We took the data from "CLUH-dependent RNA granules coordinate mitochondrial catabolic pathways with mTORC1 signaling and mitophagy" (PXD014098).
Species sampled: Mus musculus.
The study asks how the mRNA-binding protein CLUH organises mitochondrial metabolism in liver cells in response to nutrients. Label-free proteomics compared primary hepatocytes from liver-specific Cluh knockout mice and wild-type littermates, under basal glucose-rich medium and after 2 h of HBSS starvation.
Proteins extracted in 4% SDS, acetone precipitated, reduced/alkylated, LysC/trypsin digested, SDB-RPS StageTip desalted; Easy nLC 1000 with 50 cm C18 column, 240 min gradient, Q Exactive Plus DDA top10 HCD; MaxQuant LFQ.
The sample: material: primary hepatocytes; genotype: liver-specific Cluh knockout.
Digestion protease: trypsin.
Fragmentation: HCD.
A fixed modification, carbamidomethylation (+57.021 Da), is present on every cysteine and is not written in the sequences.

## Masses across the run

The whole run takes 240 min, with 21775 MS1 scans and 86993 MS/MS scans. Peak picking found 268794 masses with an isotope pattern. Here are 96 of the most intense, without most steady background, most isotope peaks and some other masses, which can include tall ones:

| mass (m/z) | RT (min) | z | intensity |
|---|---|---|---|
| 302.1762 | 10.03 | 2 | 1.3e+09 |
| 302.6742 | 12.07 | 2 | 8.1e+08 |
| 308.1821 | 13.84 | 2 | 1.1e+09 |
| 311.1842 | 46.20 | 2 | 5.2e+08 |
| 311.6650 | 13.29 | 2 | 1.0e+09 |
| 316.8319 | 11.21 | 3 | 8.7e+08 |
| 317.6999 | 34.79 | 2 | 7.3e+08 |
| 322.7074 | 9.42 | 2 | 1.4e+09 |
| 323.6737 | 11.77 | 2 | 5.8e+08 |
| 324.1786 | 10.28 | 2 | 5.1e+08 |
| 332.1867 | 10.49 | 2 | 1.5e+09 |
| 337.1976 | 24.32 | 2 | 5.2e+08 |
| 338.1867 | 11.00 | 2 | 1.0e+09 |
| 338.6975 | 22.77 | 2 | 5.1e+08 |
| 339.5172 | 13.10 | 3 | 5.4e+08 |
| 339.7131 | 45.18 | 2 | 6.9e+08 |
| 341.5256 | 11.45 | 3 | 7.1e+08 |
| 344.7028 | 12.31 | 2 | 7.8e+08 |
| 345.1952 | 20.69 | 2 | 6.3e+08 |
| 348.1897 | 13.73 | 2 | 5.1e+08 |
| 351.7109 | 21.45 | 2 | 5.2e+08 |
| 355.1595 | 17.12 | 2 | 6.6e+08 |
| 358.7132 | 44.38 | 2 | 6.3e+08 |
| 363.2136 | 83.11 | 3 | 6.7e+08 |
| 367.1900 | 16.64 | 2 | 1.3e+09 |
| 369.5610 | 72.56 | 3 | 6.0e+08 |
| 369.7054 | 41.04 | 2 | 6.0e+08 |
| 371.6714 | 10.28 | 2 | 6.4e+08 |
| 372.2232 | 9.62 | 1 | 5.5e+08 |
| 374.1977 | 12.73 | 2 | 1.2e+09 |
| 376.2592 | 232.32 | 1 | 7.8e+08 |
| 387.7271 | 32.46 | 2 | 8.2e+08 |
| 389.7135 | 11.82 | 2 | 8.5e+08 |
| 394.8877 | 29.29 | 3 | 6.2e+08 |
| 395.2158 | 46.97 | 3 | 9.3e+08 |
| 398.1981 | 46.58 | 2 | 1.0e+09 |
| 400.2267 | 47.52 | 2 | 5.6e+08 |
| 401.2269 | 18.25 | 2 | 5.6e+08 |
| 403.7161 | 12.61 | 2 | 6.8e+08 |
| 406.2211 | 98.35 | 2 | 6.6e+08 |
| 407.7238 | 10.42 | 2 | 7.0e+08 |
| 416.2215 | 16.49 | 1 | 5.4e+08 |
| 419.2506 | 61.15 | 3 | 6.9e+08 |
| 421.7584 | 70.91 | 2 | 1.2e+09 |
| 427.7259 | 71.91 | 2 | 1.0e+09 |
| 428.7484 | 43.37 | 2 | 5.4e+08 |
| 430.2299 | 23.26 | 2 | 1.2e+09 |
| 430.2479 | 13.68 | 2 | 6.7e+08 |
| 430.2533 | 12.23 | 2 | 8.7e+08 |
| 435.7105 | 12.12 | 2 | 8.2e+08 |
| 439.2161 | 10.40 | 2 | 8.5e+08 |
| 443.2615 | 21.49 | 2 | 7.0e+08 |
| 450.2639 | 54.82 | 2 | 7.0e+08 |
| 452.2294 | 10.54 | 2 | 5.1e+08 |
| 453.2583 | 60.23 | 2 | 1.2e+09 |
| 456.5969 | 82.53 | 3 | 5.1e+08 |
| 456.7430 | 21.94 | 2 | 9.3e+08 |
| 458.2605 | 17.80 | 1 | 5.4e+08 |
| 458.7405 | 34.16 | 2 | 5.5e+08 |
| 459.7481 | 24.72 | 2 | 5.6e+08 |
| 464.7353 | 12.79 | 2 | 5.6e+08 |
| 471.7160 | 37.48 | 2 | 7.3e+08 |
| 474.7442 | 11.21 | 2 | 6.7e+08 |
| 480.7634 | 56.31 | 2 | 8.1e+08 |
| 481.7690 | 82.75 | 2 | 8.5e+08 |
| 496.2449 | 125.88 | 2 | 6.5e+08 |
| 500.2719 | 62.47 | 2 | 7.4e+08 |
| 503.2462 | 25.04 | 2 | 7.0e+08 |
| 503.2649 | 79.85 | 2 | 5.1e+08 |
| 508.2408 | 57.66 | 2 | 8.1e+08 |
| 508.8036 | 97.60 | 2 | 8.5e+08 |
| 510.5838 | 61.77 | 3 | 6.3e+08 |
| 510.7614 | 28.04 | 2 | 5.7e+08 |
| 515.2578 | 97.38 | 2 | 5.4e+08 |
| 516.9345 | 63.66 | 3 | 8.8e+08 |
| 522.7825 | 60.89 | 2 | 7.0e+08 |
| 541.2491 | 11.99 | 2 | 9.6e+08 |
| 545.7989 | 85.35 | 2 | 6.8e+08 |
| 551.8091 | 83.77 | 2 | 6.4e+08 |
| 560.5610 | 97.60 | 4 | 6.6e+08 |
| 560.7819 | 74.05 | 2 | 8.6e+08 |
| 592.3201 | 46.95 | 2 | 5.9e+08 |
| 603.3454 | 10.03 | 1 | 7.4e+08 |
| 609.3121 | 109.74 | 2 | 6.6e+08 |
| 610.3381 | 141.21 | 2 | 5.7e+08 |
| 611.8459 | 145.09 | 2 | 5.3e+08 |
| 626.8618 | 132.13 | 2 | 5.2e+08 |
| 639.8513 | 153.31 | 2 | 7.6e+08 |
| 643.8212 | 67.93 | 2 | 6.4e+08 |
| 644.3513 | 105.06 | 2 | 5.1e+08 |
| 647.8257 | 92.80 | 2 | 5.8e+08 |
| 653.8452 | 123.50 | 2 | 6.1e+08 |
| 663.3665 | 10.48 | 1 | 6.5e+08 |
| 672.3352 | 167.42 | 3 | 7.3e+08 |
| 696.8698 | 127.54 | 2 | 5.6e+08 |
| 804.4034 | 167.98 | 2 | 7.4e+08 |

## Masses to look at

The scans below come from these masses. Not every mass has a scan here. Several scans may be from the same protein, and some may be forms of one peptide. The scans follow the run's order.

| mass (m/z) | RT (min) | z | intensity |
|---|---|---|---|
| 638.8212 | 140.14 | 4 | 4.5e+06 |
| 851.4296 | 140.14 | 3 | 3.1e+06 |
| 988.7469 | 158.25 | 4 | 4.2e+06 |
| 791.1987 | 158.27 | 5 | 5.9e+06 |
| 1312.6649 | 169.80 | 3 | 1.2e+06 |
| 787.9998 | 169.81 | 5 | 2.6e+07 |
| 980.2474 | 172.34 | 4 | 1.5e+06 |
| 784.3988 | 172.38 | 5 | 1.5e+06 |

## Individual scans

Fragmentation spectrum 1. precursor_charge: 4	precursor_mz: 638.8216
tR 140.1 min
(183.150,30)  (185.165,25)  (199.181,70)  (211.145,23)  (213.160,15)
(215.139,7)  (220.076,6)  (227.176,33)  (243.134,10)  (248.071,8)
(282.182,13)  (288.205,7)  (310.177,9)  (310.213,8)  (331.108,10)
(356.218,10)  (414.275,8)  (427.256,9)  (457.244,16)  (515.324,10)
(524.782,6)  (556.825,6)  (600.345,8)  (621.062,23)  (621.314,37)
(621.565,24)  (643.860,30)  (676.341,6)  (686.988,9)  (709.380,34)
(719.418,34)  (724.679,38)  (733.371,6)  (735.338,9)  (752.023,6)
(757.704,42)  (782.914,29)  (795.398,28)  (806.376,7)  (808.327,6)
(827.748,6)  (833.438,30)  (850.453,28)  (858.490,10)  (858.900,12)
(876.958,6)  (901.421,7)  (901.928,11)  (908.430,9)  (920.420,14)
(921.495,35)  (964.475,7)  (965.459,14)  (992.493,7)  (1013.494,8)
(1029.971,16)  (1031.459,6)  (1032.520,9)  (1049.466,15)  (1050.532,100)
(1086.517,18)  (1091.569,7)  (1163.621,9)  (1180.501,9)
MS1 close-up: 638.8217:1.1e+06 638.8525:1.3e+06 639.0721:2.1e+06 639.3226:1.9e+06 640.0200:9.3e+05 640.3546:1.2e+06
Candidate sequences:
#1 APLVLEQGLRGTHMENAYDFYK, probability 99%
Marked peaks: {"y2": 310.177, "y3": 457.244, "y5": 735.338, "y6": 806.376, "y7": 920.420, "y8": 1049.466, "y9": 1180.501, "y15++": 901.421, "y16++": 965.459, "y17++": 1029.971, "y17+++": 686.988, "y18++": 1086.517, "y18+++": 724.679, "y19+++": 757.704, "y20+++": 795.398, "y21+++": 827.748, "y21++++": 621.062, "b3": 282.182, "y8-H2O": 1031.459, "internal PLV": 310.213, "y21++++ isotope": 621.314, "y21++++ 2nd isotope": 621.565, "y15++ isotope": 901.928}

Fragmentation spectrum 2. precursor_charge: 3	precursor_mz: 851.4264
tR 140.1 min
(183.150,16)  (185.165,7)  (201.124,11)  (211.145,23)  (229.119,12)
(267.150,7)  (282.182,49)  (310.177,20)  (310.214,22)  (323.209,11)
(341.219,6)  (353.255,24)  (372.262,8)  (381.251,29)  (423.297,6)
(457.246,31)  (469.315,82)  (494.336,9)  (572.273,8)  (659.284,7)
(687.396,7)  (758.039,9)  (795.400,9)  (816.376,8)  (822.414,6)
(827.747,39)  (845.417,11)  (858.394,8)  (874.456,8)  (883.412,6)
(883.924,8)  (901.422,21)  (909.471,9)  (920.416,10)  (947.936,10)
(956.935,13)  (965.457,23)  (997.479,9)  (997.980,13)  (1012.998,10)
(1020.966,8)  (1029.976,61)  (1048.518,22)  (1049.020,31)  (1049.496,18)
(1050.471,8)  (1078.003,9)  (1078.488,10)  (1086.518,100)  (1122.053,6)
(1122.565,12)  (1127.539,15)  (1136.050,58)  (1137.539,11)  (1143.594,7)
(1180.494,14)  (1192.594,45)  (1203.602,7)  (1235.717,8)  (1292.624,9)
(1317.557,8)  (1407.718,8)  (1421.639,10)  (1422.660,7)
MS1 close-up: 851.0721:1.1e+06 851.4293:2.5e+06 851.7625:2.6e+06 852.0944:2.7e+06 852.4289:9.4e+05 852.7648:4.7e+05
Same neutral mass as scan 1, at another charge and at about the same time. Recurring here: that scan's y7, y9, y15++, y16++, y17++, y18++, y20+++ and y21+++.
Candidate sequences:
#1 APLVLEQGLRGTHMENAYDFYK, probability 99%
Marked peaks: {"y2": 310.177, "y3": 457.246, "y4": 572.273, "y7": 920.416, "y9": 1180.494, "y10": 1317.557, "y10++": 659.284, "y13++": 816.376, "y15++": 901.422, "y16++": 965.457, "y17++": 1029.976, "y18++": 1086.518, "y19++": 1136.050, "y20++": 1192.594, "y20+++": 795.400, "y21+++": 827.747, "b3": 282.182, "b4": 381.251, "b5": 494.336, "b12": 1235.717, "b17++": 909.471, "b19++": 1048.518, "b20++": 1122.053, "y16-NH3++": 956.935, "y17-H2O++": 1020.966, "y18-NH3++": 1078.003, "y19-NH3++": 1127.539, "a4": 353.255, "prec-H2O+++": 845.417, "internal PL-CO": 183.150, "internal PL": 211.145, "internal PLV": 310.214, "internal PLVL": 423.297, "b19++ isotope": 1049.020, "b20++ isotope": 1122.565}

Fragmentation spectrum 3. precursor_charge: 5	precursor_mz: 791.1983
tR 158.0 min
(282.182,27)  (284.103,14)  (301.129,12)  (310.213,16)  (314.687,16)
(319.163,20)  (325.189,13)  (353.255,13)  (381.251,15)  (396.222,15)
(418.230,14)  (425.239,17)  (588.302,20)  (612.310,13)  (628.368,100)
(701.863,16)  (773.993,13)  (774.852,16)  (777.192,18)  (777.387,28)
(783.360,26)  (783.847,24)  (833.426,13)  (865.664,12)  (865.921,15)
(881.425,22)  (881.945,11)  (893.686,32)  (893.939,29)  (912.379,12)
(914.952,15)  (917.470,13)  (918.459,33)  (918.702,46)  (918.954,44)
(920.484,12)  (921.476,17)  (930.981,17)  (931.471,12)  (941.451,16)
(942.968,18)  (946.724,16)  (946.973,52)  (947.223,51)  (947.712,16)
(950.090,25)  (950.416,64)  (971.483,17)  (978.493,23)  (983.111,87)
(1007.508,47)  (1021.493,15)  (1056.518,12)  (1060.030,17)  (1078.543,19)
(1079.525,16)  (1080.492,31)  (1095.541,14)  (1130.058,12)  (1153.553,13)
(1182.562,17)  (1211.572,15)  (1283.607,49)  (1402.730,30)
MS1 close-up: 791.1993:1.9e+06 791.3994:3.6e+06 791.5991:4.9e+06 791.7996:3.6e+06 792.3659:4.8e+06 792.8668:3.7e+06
Candidate sequences:
#1 APLVLEQGLRGTHM(+15.99)ENAYDFYKPNLASEYPLVDGK, probability 99%
Marked peaks: {"y3": 319.163, "y4": 418.230, "y6": 628.368, "y6++": 314.687, "y7++": 396.222, "y8": 920.484, "y9": 1007.508, "y10": 1078.543, "y13": 1402.730, "y13++": 701.863, "y17++": 978.493, "y18++": 1060.030, "y19++": 1095.541, "y30+++": 1153.553, "b3": 282.182, "b4": 381.251, "b16++": 881.945, "b16+++": 588.302, "b17++": 917.470, "b19++": 1056.518, "b20++": 1130.058, "b21++": 1211.572, "a4": 353.255, "internal PLV": 310.213, "internal PNL": 325.189, "internal PLVD": 425.239}

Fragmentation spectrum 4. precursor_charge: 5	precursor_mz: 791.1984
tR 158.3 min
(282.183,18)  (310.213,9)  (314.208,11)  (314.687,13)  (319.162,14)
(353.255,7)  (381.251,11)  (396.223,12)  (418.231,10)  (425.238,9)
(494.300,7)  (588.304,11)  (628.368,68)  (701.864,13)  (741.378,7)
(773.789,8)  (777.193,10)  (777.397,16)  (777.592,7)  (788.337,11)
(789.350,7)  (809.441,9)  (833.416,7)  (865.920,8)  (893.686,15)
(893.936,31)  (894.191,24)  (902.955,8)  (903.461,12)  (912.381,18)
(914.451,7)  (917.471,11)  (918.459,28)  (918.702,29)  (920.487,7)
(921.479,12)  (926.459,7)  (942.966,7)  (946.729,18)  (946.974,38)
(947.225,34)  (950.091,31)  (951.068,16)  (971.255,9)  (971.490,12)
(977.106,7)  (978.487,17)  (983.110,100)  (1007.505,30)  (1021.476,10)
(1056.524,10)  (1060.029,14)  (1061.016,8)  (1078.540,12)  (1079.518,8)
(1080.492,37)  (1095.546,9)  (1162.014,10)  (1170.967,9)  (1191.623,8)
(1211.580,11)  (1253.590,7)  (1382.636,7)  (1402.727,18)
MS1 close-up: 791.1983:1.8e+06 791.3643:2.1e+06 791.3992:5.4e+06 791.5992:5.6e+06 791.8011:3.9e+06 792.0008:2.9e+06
The same precursor as scan 3 and at about the same time. The peaks in common include that scan's y8, y9, y10, y13, y13++, y17++, y18++ and y19++.
Candidate sequences:
#1 APLVLEQGLRGTHM(+15.99)ENAYDFYKPNLASEYPLVDGK, probability 90%
Marked peaks: {"y3": 319.162, "y4": 418.231, "y6": 628.368, "y6++": 314.687, "y7++": 396.223, "y8": 920.487, "y9": 1007.505, "y10": 1078.540, "y11": 1191.623, "y13": 1402.727, "y13++": 701.864, "y17++": 978.487, "y18++": 1060.029, "y19++": 1095.546, "b3": 282.183, "b4": 381.251, "b16+++": 588.304, "b17++": 917.471, "b19++": 1056.524, "b21++": 1211.580, "y8-NH3": 903.461, "a4": 353.255, "internal PLV": 310.213, "internal PLVD": 425.238}
Probably co-isolated: TLVLDCHYPEDEIGHEDEAESDIFSIK (4+, m/z 791.11): b3 314.208, y4 494.300, y7 809.441, y11 1253.590, y12 1382.636

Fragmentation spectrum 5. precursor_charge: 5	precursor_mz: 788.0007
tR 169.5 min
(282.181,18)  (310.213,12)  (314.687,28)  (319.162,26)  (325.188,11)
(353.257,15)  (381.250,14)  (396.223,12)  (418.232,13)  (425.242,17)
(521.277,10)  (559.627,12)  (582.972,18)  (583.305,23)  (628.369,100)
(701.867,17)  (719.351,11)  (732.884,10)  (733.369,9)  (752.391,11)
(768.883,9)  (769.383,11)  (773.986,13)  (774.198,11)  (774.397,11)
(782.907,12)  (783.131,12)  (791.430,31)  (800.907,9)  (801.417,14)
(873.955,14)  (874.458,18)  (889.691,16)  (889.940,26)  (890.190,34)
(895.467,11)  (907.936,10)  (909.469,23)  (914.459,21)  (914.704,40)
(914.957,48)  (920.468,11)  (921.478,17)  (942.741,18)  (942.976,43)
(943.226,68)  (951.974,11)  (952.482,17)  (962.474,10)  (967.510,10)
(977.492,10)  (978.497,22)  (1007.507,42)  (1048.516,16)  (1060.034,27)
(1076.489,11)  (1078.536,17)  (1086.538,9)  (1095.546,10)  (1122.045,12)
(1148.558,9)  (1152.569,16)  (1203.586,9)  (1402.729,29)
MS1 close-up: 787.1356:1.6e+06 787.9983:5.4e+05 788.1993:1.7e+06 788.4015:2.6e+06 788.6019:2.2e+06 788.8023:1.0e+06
Relative to scan 3, the neutral mass is about 15.99 Da lighter. Recurring here: that scan's y8, y9, y10, y13, y13++, y17++, y18++ and y19++. Shifted by that mass, divided by the ion's charge: that scan's b16++ to 873.955, b16+++ to 582.972, b17++ to 909.469, b19++ to 1048.516, b20++ to 1122.045.
Candidate sequences:
#1 APLVLEQGLRGTHMENAYDFYKPNLASEYPLVDGK, probability 99%
Marked peaks: {"y3": 319.162, "y4": 418.232, "y6": 628.369, "y6++": 314.687, "y7": 791.430, "y7++": 396.223, "y8": 920.468, "y9": 1007.507, "y10": 1078.536, "y13": 1402.729, "y13++": 701.867, "y17++": 978.497, "y18++": 1060.034, "y19++": 1095.546, "y20++": 1152.569, "b3": 282.181, "b4": 381.250, "b16++": 873.955, "b16+++": 582.972, "b17++": 909.469, "b19++": 1048.516, "b20++": 1122.045, "b21++": 1203.586, "y7-NH3": 774.397, "y19-H2O++": 1086.538, "a4": 353.257, "internal PLV": 310.213, "internal PNL": 325.188, "internal PLVD": 425.242, "b16+++ isotope": 583.305, "b16++ isotope": 874.458}

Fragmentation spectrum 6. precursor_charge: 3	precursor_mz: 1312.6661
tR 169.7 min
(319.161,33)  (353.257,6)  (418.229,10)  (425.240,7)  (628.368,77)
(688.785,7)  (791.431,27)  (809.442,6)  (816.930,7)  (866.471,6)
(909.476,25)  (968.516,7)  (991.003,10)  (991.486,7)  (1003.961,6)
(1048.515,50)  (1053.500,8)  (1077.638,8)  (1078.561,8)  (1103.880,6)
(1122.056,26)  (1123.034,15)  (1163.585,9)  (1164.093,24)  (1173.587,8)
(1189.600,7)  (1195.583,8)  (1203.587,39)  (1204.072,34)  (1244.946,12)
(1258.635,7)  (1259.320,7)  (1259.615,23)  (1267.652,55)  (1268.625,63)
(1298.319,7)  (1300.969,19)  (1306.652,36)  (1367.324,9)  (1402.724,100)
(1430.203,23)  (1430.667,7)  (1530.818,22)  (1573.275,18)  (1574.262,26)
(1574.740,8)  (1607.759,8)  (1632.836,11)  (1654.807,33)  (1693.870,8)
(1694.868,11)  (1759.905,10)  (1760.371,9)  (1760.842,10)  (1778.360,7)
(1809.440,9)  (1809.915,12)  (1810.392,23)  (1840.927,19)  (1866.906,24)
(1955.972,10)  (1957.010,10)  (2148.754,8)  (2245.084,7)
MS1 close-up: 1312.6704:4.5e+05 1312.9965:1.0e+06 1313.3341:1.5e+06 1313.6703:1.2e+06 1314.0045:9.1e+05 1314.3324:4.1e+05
The same neutral mass as scan 5, in a different charge state and at about the same time. Recurring here: that scan's b19++, b20++, b21++, y3, y4, y6, y7 and y13.
Candidate sequences:
#1 APLVLEQGLRGTHMENAYDFYKPNLASEYPLVDGK, probability 90%
Marked peaks: {"y3": 319.161, "y4": 418.229, "y6": 628.368, "y7": 791.431, "y10": 1078.561, "y13": 1402.724, "y14": 1530.818, "y15": 1693.870, "y16": 1840.927, "y17": 1955.972, "y31++": 1778.360, "b10": 1077.638, "b15": 1632.836, "b15++": 816.930, "b17++": 909.476, "b18++": 991.003, "b19++": 1048.515, "b20++": 1122.056, "b21++": 1203.587, "b22++": 1267.652, "b28++": 1573.275, "b29++": 1654.807, "b31++": 1759.905, "b32++": 1809.440, "b33++": 1866.906, "b22-H2O++": 1258.635, "prec-H2O+++": 1306.652, "internal PLVD": 425.240, "y15 isotope": 1694.868}

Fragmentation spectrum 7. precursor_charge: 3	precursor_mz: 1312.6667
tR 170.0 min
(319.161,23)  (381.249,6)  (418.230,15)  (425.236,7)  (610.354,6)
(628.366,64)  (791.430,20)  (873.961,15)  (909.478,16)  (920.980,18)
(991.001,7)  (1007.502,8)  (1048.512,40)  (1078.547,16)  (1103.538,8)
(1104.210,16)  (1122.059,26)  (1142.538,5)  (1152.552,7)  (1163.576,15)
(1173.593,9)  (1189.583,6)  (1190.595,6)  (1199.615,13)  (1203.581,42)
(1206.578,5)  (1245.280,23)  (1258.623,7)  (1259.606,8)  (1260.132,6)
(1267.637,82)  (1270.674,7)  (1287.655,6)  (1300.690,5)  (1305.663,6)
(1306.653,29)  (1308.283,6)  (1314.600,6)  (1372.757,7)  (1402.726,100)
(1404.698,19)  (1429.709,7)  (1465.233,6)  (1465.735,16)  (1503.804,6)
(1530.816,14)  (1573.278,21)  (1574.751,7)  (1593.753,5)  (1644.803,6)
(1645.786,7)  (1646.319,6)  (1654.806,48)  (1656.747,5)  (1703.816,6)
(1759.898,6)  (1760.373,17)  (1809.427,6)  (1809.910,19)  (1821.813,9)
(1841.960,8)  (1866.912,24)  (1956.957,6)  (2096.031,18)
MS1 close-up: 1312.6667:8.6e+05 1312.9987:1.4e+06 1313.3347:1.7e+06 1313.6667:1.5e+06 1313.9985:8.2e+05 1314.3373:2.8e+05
Same precursor as scan 6 and at about the same time. Shared peaks include that scan's b33++, y3, y4, y6, y7, y10, y13 and y14.
Candidate sequences:
#1 APLVLEQGLRGTHMENAYDFYKPNLASEYPLVDGK, probability 99%
Marked peaks: {"y3": 319.161, "y4": 418.230, "y6": 628.366, "y7": 791.430, "y9": 1007.502, "y10": 1078.547, "y12": 1305.663, "y13": 1402.726, "y14": 1530.816, "y16++": 920.980, "y20++": 1152.552, "b4": 381.249, "b13": 1372.757, "b14": 1503.804, "b16++": 873.961, "b17++": 909.478, "b18++": 991.001, "b19": 2096.031, "b19++": 1048.512, "b20++": 1122.059, "b21++": 1203.581, "b22++": 1267.637, "b25++": 1429.709, "b26++": 1465.233, "b28++": 1573.278, "b29++": 1654.806, "b31++": 1759.898, "b32++": 1809.427, "b33++": 1866.912, "y6-H2O": 610.354, "y11-H2O": 1173.593, "y12-H2O": 1287.655, "b22-H2O++": 1258.623, "b29-H2O++": 1645.786, "b29-NH3++": 1646.319, "prec-H2O+++": 1306.653, "internal PLVD": 425.236, "b26++ isotope": 1465.735}

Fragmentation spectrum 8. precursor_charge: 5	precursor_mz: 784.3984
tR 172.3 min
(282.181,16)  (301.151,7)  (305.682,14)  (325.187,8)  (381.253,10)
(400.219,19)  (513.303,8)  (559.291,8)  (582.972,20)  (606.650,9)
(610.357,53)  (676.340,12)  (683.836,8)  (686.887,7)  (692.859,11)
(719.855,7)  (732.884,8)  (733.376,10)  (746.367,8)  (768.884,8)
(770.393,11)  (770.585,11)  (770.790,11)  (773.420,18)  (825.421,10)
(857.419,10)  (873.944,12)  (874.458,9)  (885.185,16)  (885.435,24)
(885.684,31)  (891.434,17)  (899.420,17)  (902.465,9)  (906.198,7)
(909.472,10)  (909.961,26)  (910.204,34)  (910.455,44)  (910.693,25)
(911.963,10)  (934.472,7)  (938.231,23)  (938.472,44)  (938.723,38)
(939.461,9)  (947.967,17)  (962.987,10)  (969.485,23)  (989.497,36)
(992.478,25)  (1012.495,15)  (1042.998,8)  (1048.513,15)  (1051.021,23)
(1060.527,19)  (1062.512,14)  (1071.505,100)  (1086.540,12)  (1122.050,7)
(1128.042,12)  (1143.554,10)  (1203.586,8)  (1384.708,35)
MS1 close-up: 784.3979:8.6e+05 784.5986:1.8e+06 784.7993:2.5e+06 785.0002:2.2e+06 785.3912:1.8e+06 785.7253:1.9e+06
Compared with scan 5, the neutral mass is about 18.01 Da lighter. Shared peaks include that scan's b3, b4, b16++, b16+++, b17++, b19++, b20++ and b21++. Shifted by that mass, divided by the ion's charge: scan 5's y3 to 301.151, y4 to 400.219, y6 to 610.357, y6++ to 305.682, y7 to 773.420.
Candidate sequences:
#1 APLVLEQGLRGTHMENAYDFYKPNLASEYPLVD(-18.01)GK, probability 85%
Marked peaks: {"y3": 301.151, "y4": 400.219, "y5": 513.303, "y6": 610.357, "y6++": 305.682, "y7": 773.420, "y8": 902.465, "y9": 989.497, "y10": 1060.527, "y13": 1384.708, "y13++": 692.859, "y15+++": 559.291, "y16++": 911.963, "y17++": 969.485, "y18++": 1051.021, "y19++": 1086.540, "y20++": 1143.554, "b3": 282.181, "b4": 381.253, "b13++": 686.887, "b16++": 873.944, "b16+++": 582.972, "b17++": 909.472, "b17+++": 606.650, "b19++": 1048.513, "b20++": 1122.050, "b21++": 1203.586, "y8-NH3": 885.435, "internal PNL": 325.187}

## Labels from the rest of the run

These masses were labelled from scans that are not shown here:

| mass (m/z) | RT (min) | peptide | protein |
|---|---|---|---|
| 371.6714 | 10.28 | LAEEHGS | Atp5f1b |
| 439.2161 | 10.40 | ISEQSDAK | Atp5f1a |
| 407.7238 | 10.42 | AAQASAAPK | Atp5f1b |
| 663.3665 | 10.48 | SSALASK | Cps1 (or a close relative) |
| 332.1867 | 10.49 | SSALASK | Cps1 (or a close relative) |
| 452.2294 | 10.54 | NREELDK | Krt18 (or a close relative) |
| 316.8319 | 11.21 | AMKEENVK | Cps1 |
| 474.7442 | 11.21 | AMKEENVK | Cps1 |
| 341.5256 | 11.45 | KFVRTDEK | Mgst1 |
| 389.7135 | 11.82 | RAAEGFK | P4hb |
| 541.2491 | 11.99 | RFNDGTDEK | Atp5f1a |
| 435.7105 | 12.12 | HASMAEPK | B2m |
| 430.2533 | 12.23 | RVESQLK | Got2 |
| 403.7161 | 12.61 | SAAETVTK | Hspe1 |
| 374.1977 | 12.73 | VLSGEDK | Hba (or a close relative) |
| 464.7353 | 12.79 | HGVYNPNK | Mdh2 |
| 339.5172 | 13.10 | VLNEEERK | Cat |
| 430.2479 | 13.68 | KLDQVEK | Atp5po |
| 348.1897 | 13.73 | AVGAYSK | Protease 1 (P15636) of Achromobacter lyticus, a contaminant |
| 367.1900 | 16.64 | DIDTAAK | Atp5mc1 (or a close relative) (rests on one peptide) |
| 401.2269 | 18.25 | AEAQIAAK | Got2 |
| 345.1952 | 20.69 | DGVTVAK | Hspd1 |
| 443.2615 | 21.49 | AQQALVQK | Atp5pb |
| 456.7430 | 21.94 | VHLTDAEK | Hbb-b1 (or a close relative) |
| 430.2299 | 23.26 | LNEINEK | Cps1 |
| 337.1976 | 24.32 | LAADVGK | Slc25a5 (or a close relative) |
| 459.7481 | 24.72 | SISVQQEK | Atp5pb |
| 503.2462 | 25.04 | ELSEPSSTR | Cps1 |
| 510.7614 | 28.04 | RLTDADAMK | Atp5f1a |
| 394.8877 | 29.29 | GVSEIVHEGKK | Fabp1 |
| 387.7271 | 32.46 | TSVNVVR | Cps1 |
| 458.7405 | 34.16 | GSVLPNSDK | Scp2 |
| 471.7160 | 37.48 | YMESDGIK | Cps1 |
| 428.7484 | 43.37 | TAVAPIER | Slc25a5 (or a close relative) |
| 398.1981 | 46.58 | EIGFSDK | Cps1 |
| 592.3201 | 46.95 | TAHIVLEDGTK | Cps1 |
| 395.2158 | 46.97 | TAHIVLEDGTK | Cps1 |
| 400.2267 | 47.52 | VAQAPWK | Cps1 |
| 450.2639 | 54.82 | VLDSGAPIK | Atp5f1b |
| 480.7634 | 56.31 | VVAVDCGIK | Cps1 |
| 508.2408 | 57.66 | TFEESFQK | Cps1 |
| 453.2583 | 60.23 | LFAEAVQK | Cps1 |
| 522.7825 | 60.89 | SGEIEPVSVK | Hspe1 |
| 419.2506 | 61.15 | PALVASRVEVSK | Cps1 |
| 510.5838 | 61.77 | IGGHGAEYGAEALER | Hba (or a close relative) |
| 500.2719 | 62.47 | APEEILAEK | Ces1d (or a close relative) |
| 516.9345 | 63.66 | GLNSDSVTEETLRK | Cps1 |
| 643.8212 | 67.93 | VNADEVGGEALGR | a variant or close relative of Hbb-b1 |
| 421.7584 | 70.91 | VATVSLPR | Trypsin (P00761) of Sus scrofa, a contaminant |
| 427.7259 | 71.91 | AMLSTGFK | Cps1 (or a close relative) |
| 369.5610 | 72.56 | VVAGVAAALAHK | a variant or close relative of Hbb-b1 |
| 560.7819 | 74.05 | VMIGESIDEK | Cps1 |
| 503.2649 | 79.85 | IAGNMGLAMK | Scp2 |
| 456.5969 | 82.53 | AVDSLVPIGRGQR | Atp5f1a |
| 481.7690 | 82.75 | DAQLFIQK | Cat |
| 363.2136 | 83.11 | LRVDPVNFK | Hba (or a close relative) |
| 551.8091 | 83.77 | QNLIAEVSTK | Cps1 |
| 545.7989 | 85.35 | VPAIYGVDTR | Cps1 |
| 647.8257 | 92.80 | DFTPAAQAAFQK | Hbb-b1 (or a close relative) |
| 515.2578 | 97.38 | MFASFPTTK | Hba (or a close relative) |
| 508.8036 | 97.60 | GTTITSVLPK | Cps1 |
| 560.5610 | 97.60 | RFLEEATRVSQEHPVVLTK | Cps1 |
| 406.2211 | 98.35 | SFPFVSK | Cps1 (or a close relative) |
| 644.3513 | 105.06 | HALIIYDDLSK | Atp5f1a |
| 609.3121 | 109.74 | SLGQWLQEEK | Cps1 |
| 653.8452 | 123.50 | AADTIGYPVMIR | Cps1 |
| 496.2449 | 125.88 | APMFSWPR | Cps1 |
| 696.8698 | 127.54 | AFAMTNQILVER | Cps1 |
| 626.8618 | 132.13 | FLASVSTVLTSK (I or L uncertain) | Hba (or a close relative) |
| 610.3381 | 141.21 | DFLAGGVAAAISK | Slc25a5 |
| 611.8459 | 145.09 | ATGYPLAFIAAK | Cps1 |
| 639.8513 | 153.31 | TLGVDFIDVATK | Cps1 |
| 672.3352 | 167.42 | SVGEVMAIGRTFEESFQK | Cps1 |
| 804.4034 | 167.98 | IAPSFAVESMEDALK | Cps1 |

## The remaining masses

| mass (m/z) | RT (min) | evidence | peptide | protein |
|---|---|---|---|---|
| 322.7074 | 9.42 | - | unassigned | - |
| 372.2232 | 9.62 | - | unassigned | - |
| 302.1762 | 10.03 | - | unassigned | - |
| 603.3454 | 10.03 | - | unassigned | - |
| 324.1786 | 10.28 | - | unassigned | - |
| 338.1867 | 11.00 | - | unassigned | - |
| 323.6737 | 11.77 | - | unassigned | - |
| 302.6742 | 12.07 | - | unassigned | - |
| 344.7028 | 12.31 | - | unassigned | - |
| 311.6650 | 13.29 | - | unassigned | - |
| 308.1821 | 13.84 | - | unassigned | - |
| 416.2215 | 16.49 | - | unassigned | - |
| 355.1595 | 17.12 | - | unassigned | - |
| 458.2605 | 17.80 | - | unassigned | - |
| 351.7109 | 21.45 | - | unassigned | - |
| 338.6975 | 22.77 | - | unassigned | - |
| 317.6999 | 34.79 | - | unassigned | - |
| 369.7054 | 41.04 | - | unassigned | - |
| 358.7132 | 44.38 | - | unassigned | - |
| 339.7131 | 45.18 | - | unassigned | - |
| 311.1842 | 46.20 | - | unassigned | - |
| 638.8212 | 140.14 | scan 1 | APLVLEQGLRGTHMENAYDFYK | Hmgcs2 |
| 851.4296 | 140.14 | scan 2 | APLVLEQGLRGTHMENAYDFYK | Hmgcs2 |
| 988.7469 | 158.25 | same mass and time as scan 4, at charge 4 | APLVLEQGLRGTHM(+15.99)ENAYDFYKPNLASEYPLVDGK | Hmgcs2 |
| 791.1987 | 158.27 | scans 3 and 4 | APLVLEQGLRGTHM(+15.99)ENAYDFYKPNLASEYPLVDGK | Hmgcs2 |
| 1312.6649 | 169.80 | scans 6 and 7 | APLVLEQGLRGTHMENAYDFYKPNLASEYPLVDGK | Hmgcs2 |
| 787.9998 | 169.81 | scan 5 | APLVLEQGLRGTHMENAYDFYKPNLASEYPLVDGK | Hmgcs2 |
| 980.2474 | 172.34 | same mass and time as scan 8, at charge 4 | APLVLEQGLRGTHMENAYDFYKPNLASEYPLVD(-18.01)GK | Hmgcs2 |
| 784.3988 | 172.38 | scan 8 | APLVLEQGLRGTHMENAYDFYKPNLASEYPLVD(-18.01)GK | Hmgcs2 |
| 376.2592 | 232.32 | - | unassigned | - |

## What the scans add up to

- Scans 1, 2, 3, 4, 5, 6, 7 and 8: 2 peptides of Hydroxymethylglutaryl-CoA synthase, mitochondrial (Hmgcs2, P54869). These scans cover residues 222-256 of its 508 residues.